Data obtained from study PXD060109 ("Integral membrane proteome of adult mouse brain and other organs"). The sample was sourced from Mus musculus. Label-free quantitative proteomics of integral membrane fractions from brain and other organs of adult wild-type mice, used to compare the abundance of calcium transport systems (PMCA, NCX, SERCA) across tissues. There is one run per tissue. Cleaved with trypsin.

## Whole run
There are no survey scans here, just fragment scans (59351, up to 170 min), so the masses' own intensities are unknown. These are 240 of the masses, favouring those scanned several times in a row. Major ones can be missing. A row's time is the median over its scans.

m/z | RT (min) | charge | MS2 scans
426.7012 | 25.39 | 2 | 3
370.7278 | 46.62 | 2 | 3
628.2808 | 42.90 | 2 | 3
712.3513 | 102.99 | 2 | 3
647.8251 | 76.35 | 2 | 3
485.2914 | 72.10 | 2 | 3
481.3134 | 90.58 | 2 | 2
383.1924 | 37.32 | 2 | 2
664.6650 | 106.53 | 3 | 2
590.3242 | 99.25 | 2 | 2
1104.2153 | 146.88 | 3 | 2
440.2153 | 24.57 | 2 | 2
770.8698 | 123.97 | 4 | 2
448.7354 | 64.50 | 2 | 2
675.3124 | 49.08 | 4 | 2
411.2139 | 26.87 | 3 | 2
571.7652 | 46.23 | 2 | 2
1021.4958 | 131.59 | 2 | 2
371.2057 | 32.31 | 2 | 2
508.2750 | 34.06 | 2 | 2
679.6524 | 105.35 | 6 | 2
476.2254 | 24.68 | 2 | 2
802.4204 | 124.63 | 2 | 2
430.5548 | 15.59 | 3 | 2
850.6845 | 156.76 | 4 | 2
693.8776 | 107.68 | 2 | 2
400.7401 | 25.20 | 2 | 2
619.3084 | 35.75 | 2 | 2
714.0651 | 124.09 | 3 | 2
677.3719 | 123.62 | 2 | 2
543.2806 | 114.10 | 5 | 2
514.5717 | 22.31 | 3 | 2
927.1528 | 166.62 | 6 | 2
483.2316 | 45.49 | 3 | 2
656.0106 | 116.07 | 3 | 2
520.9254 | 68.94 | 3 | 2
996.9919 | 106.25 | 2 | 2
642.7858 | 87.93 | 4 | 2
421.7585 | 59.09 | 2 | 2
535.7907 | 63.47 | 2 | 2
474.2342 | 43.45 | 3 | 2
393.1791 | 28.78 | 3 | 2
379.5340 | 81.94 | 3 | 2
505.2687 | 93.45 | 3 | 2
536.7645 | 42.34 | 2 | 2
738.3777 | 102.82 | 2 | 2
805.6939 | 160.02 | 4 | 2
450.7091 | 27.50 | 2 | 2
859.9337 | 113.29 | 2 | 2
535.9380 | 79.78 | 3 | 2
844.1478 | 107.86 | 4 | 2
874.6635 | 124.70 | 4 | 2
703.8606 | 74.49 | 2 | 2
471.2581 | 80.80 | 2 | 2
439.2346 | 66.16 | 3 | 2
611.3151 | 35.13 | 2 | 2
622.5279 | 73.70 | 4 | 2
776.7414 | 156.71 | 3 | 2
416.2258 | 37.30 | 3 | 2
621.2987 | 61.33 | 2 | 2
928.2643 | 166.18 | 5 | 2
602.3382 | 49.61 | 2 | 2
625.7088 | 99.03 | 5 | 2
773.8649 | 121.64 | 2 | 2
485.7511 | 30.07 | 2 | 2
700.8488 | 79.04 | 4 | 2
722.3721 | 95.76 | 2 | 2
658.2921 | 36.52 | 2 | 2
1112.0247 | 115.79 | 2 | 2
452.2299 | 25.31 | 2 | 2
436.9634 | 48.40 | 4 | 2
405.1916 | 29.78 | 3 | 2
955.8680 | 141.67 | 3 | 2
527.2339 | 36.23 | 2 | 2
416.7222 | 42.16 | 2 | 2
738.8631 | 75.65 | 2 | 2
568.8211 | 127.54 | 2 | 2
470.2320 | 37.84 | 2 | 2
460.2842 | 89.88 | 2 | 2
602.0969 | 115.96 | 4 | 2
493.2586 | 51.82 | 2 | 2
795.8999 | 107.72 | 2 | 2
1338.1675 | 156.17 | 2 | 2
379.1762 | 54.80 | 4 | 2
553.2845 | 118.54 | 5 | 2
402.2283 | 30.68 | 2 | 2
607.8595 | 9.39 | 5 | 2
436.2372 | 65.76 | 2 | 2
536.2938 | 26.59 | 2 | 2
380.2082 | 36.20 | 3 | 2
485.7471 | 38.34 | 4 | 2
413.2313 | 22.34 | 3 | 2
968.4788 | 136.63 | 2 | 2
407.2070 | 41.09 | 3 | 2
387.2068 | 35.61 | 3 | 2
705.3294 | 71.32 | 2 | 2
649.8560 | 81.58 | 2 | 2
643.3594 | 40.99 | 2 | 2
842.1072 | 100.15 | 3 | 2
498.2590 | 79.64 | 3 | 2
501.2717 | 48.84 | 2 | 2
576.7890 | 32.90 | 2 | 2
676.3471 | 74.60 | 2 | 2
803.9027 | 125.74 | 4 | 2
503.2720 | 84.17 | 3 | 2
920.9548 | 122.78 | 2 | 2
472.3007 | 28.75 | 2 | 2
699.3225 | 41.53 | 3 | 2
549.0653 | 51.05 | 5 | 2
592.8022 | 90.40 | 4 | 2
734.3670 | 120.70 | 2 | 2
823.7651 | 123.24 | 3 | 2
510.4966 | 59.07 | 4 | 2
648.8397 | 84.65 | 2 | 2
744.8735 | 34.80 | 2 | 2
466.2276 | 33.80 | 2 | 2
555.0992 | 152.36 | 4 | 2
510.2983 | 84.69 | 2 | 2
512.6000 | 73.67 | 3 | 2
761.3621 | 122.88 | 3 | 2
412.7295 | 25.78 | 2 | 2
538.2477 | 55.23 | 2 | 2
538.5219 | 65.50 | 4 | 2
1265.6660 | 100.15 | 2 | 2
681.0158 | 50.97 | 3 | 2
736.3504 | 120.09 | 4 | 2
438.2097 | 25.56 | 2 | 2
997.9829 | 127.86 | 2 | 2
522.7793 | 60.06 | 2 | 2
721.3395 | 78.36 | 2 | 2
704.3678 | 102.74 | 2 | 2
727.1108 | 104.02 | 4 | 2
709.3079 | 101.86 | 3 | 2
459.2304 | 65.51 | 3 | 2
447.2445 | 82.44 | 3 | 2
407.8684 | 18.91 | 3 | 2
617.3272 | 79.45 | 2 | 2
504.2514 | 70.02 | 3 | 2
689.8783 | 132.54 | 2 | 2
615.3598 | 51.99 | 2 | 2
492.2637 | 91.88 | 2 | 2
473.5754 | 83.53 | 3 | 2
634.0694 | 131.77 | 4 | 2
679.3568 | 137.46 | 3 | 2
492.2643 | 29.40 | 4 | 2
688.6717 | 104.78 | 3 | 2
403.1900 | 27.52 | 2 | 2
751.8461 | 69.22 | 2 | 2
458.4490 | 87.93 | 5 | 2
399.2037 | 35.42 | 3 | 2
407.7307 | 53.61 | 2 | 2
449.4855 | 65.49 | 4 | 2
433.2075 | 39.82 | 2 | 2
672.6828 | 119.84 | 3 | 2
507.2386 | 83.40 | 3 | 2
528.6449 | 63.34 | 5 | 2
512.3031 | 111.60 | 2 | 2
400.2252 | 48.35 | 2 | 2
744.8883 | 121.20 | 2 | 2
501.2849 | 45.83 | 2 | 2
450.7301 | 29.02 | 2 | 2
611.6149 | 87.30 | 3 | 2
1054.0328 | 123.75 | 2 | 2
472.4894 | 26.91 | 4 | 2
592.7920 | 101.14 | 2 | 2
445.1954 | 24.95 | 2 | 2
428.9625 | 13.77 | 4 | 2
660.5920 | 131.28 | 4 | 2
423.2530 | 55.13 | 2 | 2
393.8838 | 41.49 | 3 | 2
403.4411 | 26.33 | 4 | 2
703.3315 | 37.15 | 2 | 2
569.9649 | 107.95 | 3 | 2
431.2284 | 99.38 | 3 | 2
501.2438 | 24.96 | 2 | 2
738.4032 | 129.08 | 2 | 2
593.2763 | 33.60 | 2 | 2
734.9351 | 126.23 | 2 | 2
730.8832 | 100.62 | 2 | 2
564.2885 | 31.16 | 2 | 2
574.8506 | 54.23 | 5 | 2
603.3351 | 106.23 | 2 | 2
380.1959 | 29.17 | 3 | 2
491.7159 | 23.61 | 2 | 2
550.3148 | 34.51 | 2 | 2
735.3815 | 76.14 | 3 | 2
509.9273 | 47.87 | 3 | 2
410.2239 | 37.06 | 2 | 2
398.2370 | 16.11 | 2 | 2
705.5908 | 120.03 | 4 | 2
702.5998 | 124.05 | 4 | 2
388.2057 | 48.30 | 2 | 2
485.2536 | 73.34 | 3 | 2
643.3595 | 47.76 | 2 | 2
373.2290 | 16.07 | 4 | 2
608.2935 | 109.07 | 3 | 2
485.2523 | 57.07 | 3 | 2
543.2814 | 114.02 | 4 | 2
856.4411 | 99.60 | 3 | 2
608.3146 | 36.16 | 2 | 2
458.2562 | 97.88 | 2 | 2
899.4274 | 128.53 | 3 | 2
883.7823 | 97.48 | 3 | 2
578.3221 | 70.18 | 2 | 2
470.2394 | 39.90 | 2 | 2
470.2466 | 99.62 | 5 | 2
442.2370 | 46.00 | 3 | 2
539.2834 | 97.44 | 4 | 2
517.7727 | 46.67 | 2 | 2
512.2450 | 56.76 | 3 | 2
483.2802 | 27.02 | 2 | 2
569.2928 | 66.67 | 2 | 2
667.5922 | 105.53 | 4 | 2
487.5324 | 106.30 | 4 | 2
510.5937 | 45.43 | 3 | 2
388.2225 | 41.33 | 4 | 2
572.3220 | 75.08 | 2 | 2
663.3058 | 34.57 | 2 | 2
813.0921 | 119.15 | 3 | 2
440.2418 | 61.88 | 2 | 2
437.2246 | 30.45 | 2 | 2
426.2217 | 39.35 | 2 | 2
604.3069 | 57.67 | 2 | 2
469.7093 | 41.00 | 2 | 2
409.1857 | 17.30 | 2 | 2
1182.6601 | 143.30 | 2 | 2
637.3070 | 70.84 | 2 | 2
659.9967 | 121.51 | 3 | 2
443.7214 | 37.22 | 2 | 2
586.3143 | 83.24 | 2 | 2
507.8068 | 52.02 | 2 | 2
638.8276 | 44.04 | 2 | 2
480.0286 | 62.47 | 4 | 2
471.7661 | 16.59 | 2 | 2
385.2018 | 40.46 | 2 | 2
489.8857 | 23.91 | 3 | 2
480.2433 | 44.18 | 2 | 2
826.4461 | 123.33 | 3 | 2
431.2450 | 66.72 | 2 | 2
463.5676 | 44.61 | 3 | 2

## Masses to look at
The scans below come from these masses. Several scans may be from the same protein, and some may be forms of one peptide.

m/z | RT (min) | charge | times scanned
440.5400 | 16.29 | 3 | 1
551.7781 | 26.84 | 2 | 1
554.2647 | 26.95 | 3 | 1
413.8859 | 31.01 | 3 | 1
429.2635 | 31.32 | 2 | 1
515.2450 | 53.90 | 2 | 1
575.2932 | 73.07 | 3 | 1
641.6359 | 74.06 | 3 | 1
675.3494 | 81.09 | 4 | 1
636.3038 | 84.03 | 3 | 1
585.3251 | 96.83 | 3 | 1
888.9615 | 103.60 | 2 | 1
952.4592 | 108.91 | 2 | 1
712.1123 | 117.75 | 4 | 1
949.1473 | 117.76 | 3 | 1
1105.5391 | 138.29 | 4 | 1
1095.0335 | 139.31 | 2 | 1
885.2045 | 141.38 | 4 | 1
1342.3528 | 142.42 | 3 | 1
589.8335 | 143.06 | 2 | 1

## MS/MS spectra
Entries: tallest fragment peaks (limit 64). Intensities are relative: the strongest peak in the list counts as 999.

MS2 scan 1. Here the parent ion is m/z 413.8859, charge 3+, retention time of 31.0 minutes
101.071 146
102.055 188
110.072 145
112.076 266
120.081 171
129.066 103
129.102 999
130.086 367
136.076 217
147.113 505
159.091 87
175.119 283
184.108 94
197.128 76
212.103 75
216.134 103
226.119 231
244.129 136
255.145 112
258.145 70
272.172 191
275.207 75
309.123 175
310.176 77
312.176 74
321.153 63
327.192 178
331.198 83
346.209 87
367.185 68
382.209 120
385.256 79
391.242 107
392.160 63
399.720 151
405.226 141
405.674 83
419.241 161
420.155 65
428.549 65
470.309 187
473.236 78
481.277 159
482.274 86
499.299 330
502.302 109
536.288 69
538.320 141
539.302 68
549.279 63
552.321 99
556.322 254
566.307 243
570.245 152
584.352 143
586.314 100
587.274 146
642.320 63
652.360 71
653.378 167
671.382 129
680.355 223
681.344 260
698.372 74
Proposed peptides:
  KSQENPGNLPR (firm, 99%)
Labelled peaks:
mz,ion
175.119,y1 +R
272.172,y2 +P
385.256,y3 +L
499.299,y4 +N
556.322,y5 +G
653.378,y6 +P
327.192,y6^2
216.134,b2 +KS
473.236,b4 +QE
587.274,b5 +N
255.145,y2-NH3
482.274,y4-NH3
570.245,b5-NH3
382.209,int. PGNL
101.071,Imm-Q
102.055,Imm-E

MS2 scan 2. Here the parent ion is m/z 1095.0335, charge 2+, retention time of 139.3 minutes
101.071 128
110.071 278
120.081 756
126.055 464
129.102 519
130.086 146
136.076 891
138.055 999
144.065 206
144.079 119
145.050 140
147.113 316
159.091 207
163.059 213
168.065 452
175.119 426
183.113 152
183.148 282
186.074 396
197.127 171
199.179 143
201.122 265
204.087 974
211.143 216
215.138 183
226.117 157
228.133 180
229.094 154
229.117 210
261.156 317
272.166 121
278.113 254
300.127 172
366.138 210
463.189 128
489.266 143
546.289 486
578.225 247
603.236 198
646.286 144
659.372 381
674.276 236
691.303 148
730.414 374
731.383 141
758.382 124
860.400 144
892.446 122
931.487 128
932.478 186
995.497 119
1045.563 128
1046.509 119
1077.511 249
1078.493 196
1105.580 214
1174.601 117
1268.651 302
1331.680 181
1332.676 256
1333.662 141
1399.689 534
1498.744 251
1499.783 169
Proposed peptides:
  LDYNNAVMYDFLALGDINK (firm, 99%)
Labelled peaks:
mz,ion
147.113,y1 +K
261.156,y2 +N
489.266,y4 +DI
546.289,y5 +G
659.372,y6 +L
730.414,y7 +A
1105.580,y10 +DFL
1268.651,y11 +Y
1399.689,y12 +M
1498.744,y13 +V
229.117,b2 +LD
691.303,b6
129.102,y1-H2O
130.086,y1-NH3
603.236,b5-NH3
674.276,b6-NH3
201.122,a2
463.189,int. YNNA
120.081,Imm-F
136.076,Imm-Y

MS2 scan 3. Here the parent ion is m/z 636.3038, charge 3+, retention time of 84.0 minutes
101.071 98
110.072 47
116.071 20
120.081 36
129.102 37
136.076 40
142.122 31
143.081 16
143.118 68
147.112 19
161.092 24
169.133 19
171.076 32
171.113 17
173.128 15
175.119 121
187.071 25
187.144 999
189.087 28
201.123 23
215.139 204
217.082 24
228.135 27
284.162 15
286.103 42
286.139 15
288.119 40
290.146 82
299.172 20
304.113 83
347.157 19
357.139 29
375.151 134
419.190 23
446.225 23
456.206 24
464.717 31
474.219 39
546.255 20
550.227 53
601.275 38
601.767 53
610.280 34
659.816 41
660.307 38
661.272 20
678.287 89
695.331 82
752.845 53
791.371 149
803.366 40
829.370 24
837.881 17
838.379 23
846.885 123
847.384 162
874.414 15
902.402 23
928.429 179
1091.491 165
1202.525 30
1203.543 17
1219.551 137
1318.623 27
Proposed peptides:
  TLSTDAVQYHLQMEDR (firm, 99%)
Labelled peaks:
mz,ion
175.119,y1 +R
290.146,y2 +D
419.190,y3 +E
550.227,y4 +M
678.287,y5 +Q
791.371,y6 +L
928.429,y7 +H
464.717,y7^2
1091.491,y8 +Y
546.255,y8^2
1219.551,y9 +Q
610.280,y9^2
1318.623,y10 +V
659.816,y10^2
695.331,y11^2 +A
752.845,y12^2 +D
803.366,y13^2 +T
846.885,y14^2 +S
215.139,b2 +TL
456.206,y7-NH3^2
1202.525,y9-NH3
601.275,y9-H2O^2
601.767,y9-NH3^2
837.881,y14-H2O^2
838.379,y14-NH3^2
284.162,b3-H2O
187.144,a2
143.118,int. AV-CO
161.092,int. ST-CO
171.076,int. ST-H2O
171.113,int. AV
173.128,int. LS-CO
187.071,int. DA
189.087,int. ST
201.123,int. LS
217.082,int. TD
228.135,int. VQ
286.103,int. STD-H2O
286.139,int. DAV
288.119,int. TDA
299.172,int. AVQ
304.113,int. STD
375.151,int. STDA
101.071,Imm-Q
110.072,Imm-H
136.076,Imm-Y
847.384,y14^2+i

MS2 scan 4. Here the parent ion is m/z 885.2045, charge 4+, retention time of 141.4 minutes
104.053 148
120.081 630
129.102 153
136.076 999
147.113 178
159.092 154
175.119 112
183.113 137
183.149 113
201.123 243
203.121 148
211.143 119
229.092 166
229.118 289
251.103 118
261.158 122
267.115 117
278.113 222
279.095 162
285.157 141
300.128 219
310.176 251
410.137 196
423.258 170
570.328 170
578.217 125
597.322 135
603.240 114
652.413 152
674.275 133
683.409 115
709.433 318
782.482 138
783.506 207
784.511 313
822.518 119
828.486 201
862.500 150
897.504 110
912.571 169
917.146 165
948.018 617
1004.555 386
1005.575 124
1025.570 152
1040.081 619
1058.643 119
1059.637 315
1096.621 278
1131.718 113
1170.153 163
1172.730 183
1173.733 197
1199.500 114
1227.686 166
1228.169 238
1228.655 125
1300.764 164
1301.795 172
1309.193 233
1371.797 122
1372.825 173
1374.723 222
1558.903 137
Proposed peptides:
  LDYNNAVMYDFLALGDINKDKVQDVLFLYK (firm, 99%)
Labelled peaks:
mz,ion
147.113,y1 +K
310.176,y2 +Y
423.258,y3 +L
570.328,y4 +F
683.409,y5 +L
782.482,y6 +V
897.504,y7 +D
1025.570,y8 +Q
948.018,y16^2
1004.555,y17^2 +L
1040.081,y18^2 +A
1096.621,y19^2 +L
1170.153,y20^2 +F
1227.686,y21^2 +D
1309.193,y22^2 +Y
1374.723,y23^2 +M
229.118,b2 +LD
1199.500,b10
129.102,y1-H2O
603.240,b5-NH3
674.275,b6-NH3
201.123,a2
229.092,int. NN
251.103,int. DY-CO
261.158,int. FL
278.113,int. YN
279.095,int. DY
285.157,int. NAV
300.128,int. NNA
410.137,int. MYD
104.053,Imm-M
120.081,Imm-F
136.076,Imm-Y
Likely interfering peptide: FSSAVGLVTIVEC[Carbamidomethyl]C[Carbamidomethyl]PVLLGPPLLGR (3+), giving y1 175.119, y6 652.413, y7 709.433, y8 822.518, y11 1131.718

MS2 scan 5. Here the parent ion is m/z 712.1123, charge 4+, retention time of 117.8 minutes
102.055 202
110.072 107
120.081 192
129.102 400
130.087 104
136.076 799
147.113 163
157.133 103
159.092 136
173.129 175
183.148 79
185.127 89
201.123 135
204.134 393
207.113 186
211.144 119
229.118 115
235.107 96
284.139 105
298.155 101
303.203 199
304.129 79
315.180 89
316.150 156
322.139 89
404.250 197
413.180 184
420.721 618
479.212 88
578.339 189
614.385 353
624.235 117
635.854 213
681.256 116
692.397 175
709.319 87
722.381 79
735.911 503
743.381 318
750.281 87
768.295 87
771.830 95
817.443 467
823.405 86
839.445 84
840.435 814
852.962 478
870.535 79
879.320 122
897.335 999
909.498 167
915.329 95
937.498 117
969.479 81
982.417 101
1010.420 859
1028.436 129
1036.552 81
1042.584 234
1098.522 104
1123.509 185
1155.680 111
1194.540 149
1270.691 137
Proposed peptides:
  EPYDHGSEILAYSIDLGDKQPLTVGK (firm, 99%)
Labelled peaks:
mz,ion
147.113,y1 +K
204.134,y2 +G
303.203,y3 +V
404.250,y4 +T
614.385,y6 +PL
870.535,y8 +KQ
1042.584,y10 +GD
1155.680,y11 +L
578.339,y11^2
1270.691,y12 +D
635.854,y12^2
692.397,y13^2 +I
735.911,y14^2 +S
817.443,y15^2 +Y
852.962,y16^2 +A
909.498,y17^2 +L
1028.436,b9
129.102,y1-H2O
130.087,y1-NH3
624.235,b5-H2O
681.256,b6-H2O
768.295,b7-H2O
897.335,b8-H2O
1010.420,b9-H2O
1123.509,b10-H2O
1194.540,b11-H2O
102.055,a1
157.133,int. LA-CO
173.129,int. SI-CO
183.148,int. PL-CO
185.127,int. LA
201.123,int. SI
207.113,int. AY-CO
211.144,int. PL
229.118,int. ID
235.107,int. AY
304.129,int. AYS-H2O
316.150,int. SID
322.139,int. AYS
479.212,int. YSID
110.072,Imm-H
136.076,Imm-Y

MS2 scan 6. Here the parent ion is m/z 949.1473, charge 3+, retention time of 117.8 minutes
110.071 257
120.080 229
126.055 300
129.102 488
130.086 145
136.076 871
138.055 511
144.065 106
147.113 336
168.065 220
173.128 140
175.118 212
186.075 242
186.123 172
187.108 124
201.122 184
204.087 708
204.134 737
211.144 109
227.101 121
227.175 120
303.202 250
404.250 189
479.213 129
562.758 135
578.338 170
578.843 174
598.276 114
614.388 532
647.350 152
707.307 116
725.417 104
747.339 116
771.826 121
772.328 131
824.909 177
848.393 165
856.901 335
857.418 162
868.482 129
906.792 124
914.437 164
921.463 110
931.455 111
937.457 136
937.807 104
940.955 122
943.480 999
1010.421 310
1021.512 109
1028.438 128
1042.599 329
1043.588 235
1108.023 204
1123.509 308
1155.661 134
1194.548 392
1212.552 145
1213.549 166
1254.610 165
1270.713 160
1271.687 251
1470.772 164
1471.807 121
Same neutral mass as scan 5, at another charge and at about the same time. The peaks in common include that scan's y2, y3, y4, y6, y10, y11, y11^2 and y12.
Proposed peptides:
  EPYDHGSEILAYSIDLGDKQPLTVGK (good, 90%)
Labelled peaks:
mz,ion
147.113,y1 +K
204.134,y2 +G
303.202,y3 +V
404.250,y4 +T
614.388,y6 +PL
1042.599,y10
1155.661,y11 +L
578.338,y11^2
1270.713,y12 +D
227.101,b2 +EP
1028.438,b9
1212.552,b11 +LA
129.102,y1-H2O
130.086,y1-NH3
186.123,y2-H2O
187.108,y2-NH3
725.417,y7-NH3
1010.421,b9-H2O
1123.509,b10-H2O
1194.548,b11-H2O
1108.023,b20-NH3^2
943.480,parent-NH3^3
173.128,int. SI-CO
201.122,int. SI
211.144,int. PL
227.175,int. IL
479.213,int. YSID
110.071,Imm-H
136.076,Imm-Y
578.843,y11^2+i
1213.549,b11+i

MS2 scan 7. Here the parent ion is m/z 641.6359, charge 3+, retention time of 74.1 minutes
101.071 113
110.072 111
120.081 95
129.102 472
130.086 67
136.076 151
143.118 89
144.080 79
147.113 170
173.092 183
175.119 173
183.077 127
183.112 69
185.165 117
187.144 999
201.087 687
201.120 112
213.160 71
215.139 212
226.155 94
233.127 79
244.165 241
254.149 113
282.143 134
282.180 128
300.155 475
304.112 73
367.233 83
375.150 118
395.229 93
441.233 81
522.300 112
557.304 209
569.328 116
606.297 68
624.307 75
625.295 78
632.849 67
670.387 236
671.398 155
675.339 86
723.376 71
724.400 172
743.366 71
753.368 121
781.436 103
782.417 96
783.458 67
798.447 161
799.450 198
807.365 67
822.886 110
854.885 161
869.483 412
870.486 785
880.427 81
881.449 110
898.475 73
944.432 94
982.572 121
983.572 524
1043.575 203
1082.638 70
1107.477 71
Relative to scan 3, this peptide measures about 16.00 Da heavier. The peaks in common include scan 3's b2 and y1. Shifted by that mass, divided by the ion's charge: scan 3's y6 to 807.365, y7 to 944.432, y8 to 1107.477, y14^2 to 854.885.
Proposed peptides:
  TLSTDAVQYHLQM[Oxidation]EDR (good, 90%)
Labelled peaks:
mz,ion
175.119,y1 +R
807.365,y6
944.432,y7 +H
1107.477,y8 +Y
854.885,y14^2
215.139,b2 +TL
743.366,y6-CH4SO
880.427,y7-CH4SO
822.886,y14-CH4SO^2
606.297,b11-H2O^2
187.144,a2
101.071,Imm-Q
110.072,Imm-H
136.076,Imm-Y
Likely interfering peptide: EAVIAQISSHVK (2+), giving y1 147.113, b2 201.087, b3 300.155, y5 557.304, y6 670.387, y7 798.447, y8 869.483, y9 982.572

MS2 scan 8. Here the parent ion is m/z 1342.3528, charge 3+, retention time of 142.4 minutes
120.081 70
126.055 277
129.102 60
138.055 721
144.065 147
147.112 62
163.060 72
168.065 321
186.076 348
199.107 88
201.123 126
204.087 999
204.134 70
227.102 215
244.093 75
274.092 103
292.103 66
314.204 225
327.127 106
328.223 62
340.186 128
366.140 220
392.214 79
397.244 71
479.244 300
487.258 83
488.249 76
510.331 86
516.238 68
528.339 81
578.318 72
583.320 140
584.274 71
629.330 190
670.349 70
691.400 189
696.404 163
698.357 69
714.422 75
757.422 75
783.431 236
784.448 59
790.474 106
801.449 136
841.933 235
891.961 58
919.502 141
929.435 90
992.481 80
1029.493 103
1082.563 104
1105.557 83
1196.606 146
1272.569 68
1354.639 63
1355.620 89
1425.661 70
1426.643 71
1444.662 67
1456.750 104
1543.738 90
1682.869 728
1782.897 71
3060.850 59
Proposed peptides:
  TVLLTWSPPSSFINGEVNETAVPELFNYEVLVSSTGK (good, 90%)
Labelled peaks:
mz,ion
147.112,y1 +K
204.134,y2 +G
392.214,y4 +ST
479.244,y5 +S
578.318,y6 +V
691.400,y7 +L
790.474,y8 +V
919.502,y9 +E
1082.563,y10 +Y
1196.606,y11 +N
1456.750,y13 +LF
1682.869,y15 +PE
841.933,y15^2
201.123,b2 +TV
314.204,b3 +L
528.339,b5 +LT
714.422,b6 +W
801.449,b7 +S
129.102,y1-H2O
510.331,b5-H2O
696.404,b6-H2O
783.431,b7-H2O
328.223,int. LLT
340.186,int. PEL
488.249,int. LTWS
629.330,int. PPSSFI
120.081,Imm-F

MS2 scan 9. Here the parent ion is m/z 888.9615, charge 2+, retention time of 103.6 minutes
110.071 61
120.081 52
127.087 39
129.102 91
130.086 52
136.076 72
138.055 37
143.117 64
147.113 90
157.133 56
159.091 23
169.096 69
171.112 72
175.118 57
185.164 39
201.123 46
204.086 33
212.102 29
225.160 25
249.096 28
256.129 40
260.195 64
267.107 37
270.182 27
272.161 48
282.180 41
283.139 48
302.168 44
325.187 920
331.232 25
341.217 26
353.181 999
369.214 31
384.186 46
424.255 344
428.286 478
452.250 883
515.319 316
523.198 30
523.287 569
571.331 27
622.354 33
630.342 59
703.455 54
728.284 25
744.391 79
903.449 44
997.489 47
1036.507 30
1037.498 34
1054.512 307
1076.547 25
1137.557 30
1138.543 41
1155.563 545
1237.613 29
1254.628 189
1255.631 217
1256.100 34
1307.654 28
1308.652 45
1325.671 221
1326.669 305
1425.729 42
Proposed peptides: unknown

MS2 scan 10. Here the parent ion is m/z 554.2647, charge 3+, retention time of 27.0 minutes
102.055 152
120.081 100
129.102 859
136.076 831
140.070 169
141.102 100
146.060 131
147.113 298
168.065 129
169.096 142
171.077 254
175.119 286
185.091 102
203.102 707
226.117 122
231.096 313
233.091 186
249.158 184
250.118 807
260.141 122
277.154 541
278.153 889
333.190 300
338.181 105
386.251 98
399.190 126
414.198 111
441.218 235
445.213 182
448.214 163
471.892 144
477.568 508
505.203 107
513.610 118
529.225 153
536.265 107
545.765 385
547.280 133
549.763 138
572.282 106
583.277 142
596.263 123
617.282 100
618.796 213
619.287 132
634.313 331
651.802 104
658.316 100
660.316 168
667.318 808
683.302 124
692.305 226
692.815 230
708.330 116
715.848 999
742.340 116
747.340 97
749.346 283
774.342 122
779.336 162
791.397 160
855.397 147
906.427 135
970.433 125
Proposed peptides:
  TEPPASSNKDSVDSAR (firm, 99%)
Labelled peaks:
mz,ion
175.119,y1 +R
333.190,y3 +SA
448.214,y4 +D
547.280,y5 +V
634.313,y6 +S
749.346,y7 +D
618.796,y12^2
667.318,y13^2 +P
715.848,y14^2 +P
477.568,y14^3
231.096,b2 +TE
583.277,b6
708.330,b14^2
617.282,y6-NH3
658.316,y13-H2O^2
203.102,a2
102.055,Imm-E

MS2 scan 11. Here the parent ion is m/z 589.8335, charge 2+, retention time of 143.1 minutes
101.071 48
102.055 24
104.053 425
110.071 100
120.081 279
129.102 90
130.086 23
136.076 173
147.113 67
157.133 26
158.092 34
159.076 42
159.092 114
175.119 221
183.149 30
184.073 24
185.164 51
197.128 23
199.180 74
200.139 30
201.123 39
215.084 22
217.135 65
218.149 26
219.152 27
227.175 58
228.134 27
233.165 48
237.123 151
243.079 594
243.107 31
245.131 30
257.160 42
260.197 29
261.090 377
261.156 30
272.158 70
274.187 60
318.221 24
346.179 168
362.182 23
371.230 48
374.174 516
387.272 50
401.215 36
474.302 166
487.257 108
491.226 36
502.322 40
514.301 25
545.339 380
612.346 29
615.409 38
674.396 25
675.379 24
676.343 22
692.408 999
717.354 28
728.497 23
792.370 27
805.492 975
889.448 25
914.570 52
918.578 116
Proposed peptides:
  [Acetyl]-SMILFASIVR (firm, 99%)
Labelled peaks:
mz,ion
175.119,y1 +R
274.187,y2 +V
387.272,y3 +I
474.302,y4 +S
545.339,y5 +A
692.408,y6 +F
805.492,y7 +L
918.578,y8 +I
261.090,b2 +[Acetyl]-SM
374.174,b3 +I
487.257,b4 +L
158.092,y1-NH3
257.160,y2-NH3
674.396,y6-H2O
675.379,y6-NH3
243.079,b2-H2O
102.055,a1
346.179,a3
159.076,int. AS
199.180,int. IL-CO
201.123,int. SI
217.135,int. MI-CO
227.175,int. IL
245.131,int. MI
272.158,int. ASI
371.230,int. ASIV
104.053,Imm-M
120.081,Imm-F

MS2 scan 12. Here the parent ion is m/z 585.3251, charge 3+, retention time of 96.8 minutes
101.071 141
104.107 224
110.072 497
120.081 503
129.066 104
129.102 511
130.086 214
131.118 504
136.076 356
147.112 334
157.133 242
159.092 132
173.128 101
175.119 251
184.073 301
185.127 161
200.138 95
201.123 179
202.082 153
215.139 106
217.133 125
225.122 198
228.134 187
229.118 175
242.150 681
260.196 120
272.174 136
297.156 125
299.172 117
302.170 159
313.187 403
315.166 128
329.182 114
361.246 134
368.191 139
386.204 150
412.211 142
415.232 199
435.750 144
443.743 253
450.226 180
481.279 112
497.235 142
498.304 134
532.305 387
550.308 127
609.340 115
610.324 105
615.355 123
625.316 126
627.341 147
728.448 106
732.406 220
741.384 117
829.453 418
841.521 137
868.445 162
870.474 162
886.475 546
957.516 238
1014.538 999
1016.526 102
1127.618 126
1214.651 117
Proposed peptides:
  IQALNSLGAGPFSHTIK (firm, 99%)
Labelled peaks:
mz,ion
147.112,y1 +K
260.196,y2 +I
361.246,y3 +T
498.304,y4 +H
732.406,y6 +FS
829.453,y7 +P
415.232,y7^2
886.475,y8 +G
443.743,y8^2
957.516,y9 +A
1014.538,y10 +G
1127.618,y11 +L
1214.651,y12 +S
242.150,b2 +IQ
313.187,b3 +A
627.341,b6 +LNS
129.102,y1-H2O
130.086,y1-NH3
481.279,y4-NH3
225.122,b2-NH3
609.340,b6-H2O
610.324,b6-NH3
129.066,int. GA
157.133,int. AL-CO
173.128,int. SL-CO
184.073,int. NS-H2O
185.127,int. AL
200.138,int. LN-CO
201.123,int. SL
202.082,int. NS
215.139,int. TI
228.134,int. LN
297.156,int. LNS-H2O
299.172,int. ALN
315.166,int. LNS
329.182,int. SLGA
386.204,int. ALNS
101.071,Imm-Q
110.072,Imm-H
120.081,Imm-F

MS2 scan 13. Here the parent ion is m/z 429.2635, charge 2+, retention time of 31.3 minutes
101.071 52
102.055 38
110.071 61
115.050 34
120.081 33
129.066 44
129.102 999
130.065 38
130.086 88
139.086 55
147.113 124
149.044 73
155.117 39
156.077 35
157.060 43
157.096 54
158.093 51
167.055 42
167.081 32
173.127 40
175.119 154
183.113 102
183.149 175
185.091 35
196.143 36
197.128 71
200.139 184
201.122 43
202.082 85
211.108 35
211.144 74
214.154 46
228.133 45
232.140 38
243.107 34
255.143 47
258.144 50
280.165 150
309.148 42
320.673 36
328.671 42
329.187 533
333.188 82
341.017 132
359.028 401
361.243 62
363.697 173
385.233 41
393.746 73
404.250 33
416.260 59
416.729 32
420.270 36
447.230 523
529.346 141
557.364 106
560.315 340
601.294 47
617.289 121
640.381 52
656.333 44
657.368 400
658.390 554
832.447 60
Proposed peptides:
  AKEIQLR (good, 95%)
Labelled peaks:
mz,ion
175.119,y1 +R
416.260,y3 +QL
529.346,y4 +I
658.390,y5 +E
393.746,y6^2 +K
200.139,b2 +AK
329.187,b3 +E
158.093,y1-NH3
640.381,y5-H2O
385.233,y6-NH3^2
183.113,b2-NH3
101.071,Imm-Q
102.055,Imm-E

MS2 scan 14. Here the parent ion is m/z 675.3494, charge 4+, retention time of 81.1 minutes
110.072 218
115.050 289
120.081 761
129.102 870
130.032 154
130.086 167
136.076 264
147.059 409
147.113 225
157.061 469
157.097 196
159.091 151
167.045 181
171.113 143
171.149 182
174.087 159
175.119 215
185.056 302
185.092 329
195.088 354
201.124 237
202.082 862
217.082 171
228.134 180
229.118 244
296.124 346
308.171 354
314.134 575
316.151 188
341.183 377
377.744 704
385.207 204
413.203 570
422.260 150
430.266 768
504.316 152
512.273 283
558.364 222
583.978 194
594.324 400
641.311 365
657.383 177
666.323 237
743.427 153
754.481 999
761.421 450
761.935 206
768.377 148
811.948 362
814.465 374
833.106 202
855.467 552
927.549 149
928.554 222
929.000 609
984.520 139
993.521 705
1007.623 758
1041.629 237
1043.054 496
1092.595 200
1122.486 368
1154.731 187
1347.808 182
Proposed peptides:
  SNPSEVVEFSTC[Propionamide]PDKPGVPVKPSVK (good, 90%)
Labelled peaks:
mz,ion
147.113,y1 +K
430.266,y4 +PSV
558.364,y5 +K
754.481,y7 +PV
377.744,y7^2
1007.623,y10 +PGV
504.316,y10^2
1347.808,y13 +PDK
761.421,y14^2 +C[Propionamide]
811.948,y15^2 +T
855.467,y16^2 +S
929.000,y17^2 +F
993.521,y18^2 +E
1043.054,y19^2 +V
1092.595,y20^2 +V
833.106,y23^3 +PSE
202.082,b2 +SN
129.102,y1-H2O
130.086,y1-NH3
984.520,y18-H2O^2
185.056,b2-NH3
174.087,a2
157.097,int. GV
185.092,int. PS
201.124,int. EV-CO
217.082,int. SE
229.118,int. EV
296.124,int. PSE-H2O
314.134,int. PSE
316.151,int. SEV
341.183,int. PDK
413.203,int. PSEV
512.273,int. PSEVV
594.324,int. PDKPGV
641.311,int. PSEVVE
120.081,Imm-F

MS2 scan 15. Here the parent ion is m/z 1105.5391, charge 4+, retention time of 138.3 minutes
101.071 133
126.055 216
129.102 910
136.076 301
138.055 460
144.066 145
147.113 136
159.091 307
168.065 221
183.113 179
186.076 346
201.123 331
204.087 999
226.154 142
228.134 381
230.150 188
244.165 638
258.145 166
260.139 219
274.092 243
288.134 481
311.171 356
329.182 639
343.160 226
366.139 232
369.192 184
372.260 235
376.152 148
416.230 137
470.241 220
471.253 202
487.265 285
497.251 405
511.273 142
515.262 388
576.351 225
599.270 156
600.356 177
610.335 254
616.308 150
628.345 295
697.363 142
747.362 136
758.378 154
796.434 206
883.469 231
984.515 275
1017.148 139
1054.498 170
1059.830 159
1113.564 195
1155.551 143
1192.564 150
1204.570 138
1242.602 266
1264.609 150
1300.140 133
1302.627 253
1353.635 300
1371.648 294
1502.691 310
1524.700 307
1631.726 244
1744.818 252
Proposed peptides:
  AGVTWLSLQWTKPSGTPSDEGISYILEMEEETSGYGFKPK (firm, 99%)
Labelled peaks:
mz,ion
147.113,y1 +K
244.165,y2 +P
372.260,y3 +K
576.351,y5 +GF
796.434,y7 +GY
883.469,y8 +S
984.515,y9 +T
1113.564,y10 +E
1242.602,y11 +E
1371.648,y12 +E
1502.691,y13 +M
1631.726,y14 +E
1744.818,y15 +L
1054.498,y18^2 +SYI
1353.635,y24^2
1524.700,y28^2
1264.609,y34^3
228.134,b3 +AGV
329.182,b4 +T
515.262,b5 +W
628.345,b6 +L
129.102,y1-H2O
226.154,y2-H2O
311.171,b4-H2O
497.251,b5-H2O
610.335,b6-H2O
697.363,b7-H2O
101.071,a2
487.265,a5
183.113,int. VT-H2O
201.123,int. VT
230.150,int. TK
258.145,int. GVT
260.139,int. TW-CO
288.134,int. TW
343.160,int. PSGT
416.230,int. WTK
599.270,int. PSDEGI
136.076,Imm-Y
159.091,Imm-W

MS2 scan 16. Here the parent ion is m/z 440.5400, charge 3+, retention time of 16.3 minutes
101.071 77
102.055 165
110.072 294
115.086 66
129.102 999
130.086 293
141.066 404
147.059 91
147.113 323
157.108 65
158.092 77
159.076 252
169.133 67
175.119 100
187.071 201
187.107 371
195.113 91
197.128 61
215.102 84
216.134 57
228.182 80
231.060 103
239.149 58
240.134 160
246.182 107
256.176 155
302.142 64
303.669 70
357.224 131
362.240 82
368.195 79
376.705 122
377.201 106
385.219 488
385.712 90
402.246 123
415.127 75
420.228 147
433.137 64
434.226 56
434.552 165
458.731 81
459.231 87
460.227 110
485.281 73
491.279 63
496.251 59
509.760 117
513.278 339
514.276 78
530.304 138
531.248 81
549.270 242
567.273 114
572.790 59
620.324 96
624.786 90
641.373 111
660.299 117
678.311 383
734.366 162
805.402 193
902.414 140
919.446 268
Proposed peptides:
  ADDVNANEESKK (firm, 99%)
Labelled peaks:
mz,ion
147.113,y1 +K
362.240,y3 +SK
491.279,y4 +E
620.324,y5 +E
734.366,y6 +N
805.402,y7 +A
919.446,y8 +N
460.227,y8^2
509.760,y9^2 +V
567.273,y10^2 +D
624.786,y11^2 +D
187.071,b2 +AD
129.102,y1-H2O
130.086,y1-NH3
902.414,y8-NH3
159.076,a2
102.055,Imm-E

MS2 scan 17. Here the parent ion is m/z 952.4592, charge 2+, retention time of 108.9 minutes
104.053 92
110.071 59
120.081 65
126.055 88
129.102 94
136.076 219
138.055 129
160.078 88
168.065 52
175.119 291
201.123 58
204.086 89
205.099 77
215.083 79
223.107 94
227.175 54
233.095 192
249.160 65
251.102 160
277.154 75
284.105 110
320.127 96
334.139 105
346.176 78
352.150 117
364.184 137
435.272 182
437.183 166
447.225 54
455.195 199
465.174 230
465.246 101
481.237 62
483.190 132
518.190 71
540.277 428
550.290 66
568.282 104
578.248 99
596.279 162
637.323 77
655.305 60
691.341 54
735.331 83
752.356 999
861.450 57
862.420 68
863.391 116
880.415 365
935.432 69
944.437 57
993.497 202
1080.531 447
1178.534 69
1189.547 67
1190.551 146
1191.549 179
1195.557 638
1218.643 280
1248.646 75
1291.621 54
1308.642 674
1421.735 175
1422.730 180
Proposed peptides:
  MTSYIIDSLQPDTTYR (firm, 99%)
Labelled peaks:
mz,ion
175.119,y1 +R
540.277,y4 +TTY
655.305,y5 +D
752.356,y6 +P
880.415,y7 +Q
993.497,y8 +L
1080.531,y9 +S
1195.557,y10 +D
1308.642,y11 +I
1421.735,y12 +I
233.095,b2 +MT
320.127,b3 +S
483.190,b4 +Y
596.279,b5 +I
735.331,y6-NH3
863.391,y7-NH3
1178.534,y10-NH3
1291.621,y11-NH3
215.083,b2-H2O
691.341,b6-H2O
205.099,a2
455.195,a4
568.282,a5
201.123,int. SL
223.107,int. SY-CO
227.175,int. II
249.160,int. YI-CO
251.102,int. SY
277.154,int. YI
334.139,int. TSY-H2O
346.176,int. SYI-H2O
352.150,int. TSY
364.184,int. SYI
578.248,int. PDTTY
104.053,Imm-M
136.076,Imm-Y
1422.730,y12+i

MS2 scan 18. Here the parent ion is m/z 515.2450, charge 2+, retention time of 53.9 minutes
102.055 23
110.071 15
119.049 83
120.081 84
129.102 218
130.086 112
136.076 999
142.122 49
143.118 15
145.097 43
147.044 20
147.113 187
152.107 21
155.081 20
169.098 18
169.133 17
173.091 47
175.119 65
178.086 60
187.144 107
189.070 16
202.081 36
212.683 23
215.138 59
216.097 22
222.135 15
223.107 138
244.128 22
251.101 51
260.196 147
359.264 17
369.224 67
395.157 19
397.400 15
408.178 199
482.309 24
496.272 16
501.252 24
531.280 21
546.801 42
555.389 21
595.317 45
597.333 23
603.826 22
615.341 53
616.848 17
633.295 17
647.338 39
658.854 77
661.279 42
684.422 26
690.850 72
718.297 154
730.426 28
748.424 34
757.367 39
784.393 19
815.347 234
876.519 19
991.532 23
Proposed peptides:
  LTPGC[Carbamidomethyl]YYR (firm, 98%)
Labelled peaks:
mz,ion
175.119,y1 +R
501.252,y3 +YY
661.279,y4 +C[Carbamidomethyl]
718.297,y5 +G
815.347,y6 +P
408.178,y6^2
215.138,b2 +LT
187.144,a2
155.081,int. PG
136.076,Imm-Y
Likely interfering peptide: TAVC[Carbamidomethyl]DIPPR (2+), giving b2 173.091, y3 369.224, y4 482.309, y5 597.333, y6 757.367

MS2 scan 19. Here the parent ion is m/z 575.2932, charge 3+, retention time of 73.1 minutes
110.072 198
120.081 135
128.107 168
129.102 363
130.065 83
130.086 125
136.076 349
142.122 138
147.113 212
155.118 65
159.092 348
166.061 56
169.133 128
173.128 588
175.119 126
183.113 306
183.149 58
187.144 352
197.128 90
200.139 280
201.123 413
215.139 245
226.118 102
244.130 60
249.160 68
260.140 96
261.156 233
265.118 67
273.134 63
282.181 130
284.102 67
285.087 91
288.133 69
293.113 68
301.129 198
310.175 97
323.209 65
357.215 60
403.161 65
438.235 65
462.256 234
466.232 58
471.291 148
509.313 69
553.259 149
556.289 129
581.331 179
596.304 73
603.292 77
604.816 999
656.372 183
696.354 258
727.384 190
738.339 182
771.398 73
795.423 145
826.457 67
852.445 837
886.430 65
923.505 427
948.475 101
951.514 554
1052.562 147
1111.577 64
Proposed peptides:
  ITWDPPKDN[Deamidated]GGAPINK (firm, 99%)
Labelled peaks:
mz,ion
147.113,y1 +K
261.156,y2 +N
471.291,y4 +PI
656.372,y7 +GGA
771.398,y8 +N[Deamidated]
886.430,y9 +D
1111.577,y11 +PK
556.289,y11^2
604.816,y12^2 +P
215.139,b2 +IT
129.102,y1-H2O
130.086,y1-NH3
244.130,y2-NH3
357.215,y3-NH3
596.304,y12-NH3^2
197.128,b2-H2O
187.144,a2
226.118,int. GAP
282.181,int. API
323.209,int. PPK
403.161,int. TWD
438.235,int. DPPK
553.259,int. PPKDN[Deamidated]
159.092,Imm-W

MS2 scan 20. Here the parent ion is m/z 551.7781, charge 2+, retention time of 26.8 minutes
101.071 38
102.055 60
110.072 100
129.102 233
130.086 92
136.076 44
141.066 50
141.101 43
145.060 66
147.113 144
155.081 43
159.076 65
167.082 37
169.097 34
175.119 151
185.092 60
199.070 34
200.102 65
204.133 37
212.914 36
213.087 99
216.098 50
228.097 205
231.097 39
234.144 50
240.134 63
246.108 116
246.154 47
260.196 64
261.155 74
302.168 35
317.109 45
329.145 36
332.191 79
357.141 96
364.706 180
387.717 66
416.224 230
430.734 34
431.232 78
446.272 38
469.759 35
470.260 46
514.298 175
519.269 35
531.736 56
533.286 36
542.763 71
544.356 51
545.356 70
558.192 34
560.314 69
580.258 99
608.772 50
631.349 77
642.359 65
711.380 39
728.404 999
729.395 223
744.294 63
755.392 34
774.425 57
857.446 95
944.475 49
Proposed peptides:
  SGTEPANTVAR (firm, 99%)
Labelled peaks:
mz,ion
175.119,y1 +R
246.154,y2 +A
446.272,y4 +TV
560.314,y5 +N
631.349,y6 +A
728.404,y7 +P
364.706,y7^2
857.446,y8 +E
145.060,b2 +SG
246.108,b3 +T
711.380,y7-NH3
228.097,b3-H2O
357.141,b4-H2O
102.055,Imm-E

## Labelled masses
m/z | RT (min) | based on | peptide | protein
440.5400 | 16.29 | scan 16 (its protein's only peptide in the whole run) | ADDVNANEESKK | Lyve1 (rests on one peptide)
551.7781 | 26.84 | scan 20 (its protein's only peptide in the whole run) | SGTEPANTVAR | Creb3l3 (rests on one peptide)
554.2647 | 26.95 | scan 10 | TEPPASSNKDSVDSAR | Fndc3a
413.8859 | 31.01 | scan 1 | KSQENPGNLPR | Fam234a
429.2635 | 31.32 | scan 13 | AKEIQLR | Fndc3a
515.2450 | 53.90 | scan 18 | LTPGC[Carbamidomethyl]YYR | Fndc3a
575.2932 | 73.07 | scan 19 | ITWDPPKDN[Deamidated]GGAPINK | Fndc3a
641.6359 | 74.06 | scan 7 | TLSTDAVQYHLQM[Oxidation]EDR | Fndc3a
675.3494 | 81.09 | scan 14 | SNPSEVVEFSTC[Propionamide]PDKPGVPVKPSVK | Fndc3a
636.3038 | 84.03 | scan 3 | TLSTDAVQYHLQMEDR | Fndc3a
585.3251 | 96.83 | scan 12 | IQALNSLGAGPFSHTIK | Fndc3a
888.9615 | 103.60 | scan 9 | not assigned | -
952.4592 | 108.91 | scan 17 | MTSYIIDSLQPDTTYR | Fndc3a
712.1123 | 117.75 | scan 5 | EPYDHGSEILAYSIDLGDKQPLTVGK | Fndc3a
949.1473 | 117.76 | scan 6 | EPYDHGSEILAYSIDLGDKQPLTVGK | Fndc3a
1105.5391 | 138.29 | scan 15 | AGVTWLSLQWTKPSGTPSDEGISYILEMEEETSGYGFKPK | Fndc3a
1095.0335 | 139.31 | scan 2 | LDYNNAVMYDFLALGDINK | Fam234a
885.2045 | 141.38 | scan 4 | LDYNNAVMYDFLALGDINKDKVQDVLFLYK | Fam234a
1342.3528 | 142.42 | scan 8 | TVLLTWSPPSSFINGEVNETAVPELFNYEVLVSSTGK | Fndc3a
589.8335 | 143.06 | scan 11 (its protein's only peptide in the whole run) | [Acetyl]-SMILFASIVR | Sec22c (rests on one peptide)

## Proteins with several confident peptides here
- Scans 1, 2 and 4: 3 peptides of Protein FAM234A (Fam234a, Q8C0Z1). These scans cover residues 20-30 and 84-113 of its 555 residues.
- Scans 3, 5, 6, 7, 8, 10, 12, 13, 14, 15, 17, 18 and 19: 11 peptides of Fibronectin type-III domain-containing protein 3A (Fndc3a, Q8BX90). These scans cover residues 281-317, 478-517, 549-573, 583-598, 628-635, 676-682, 884-925, 928-944, 978-993 and 1148-1163 of its 1198 residues.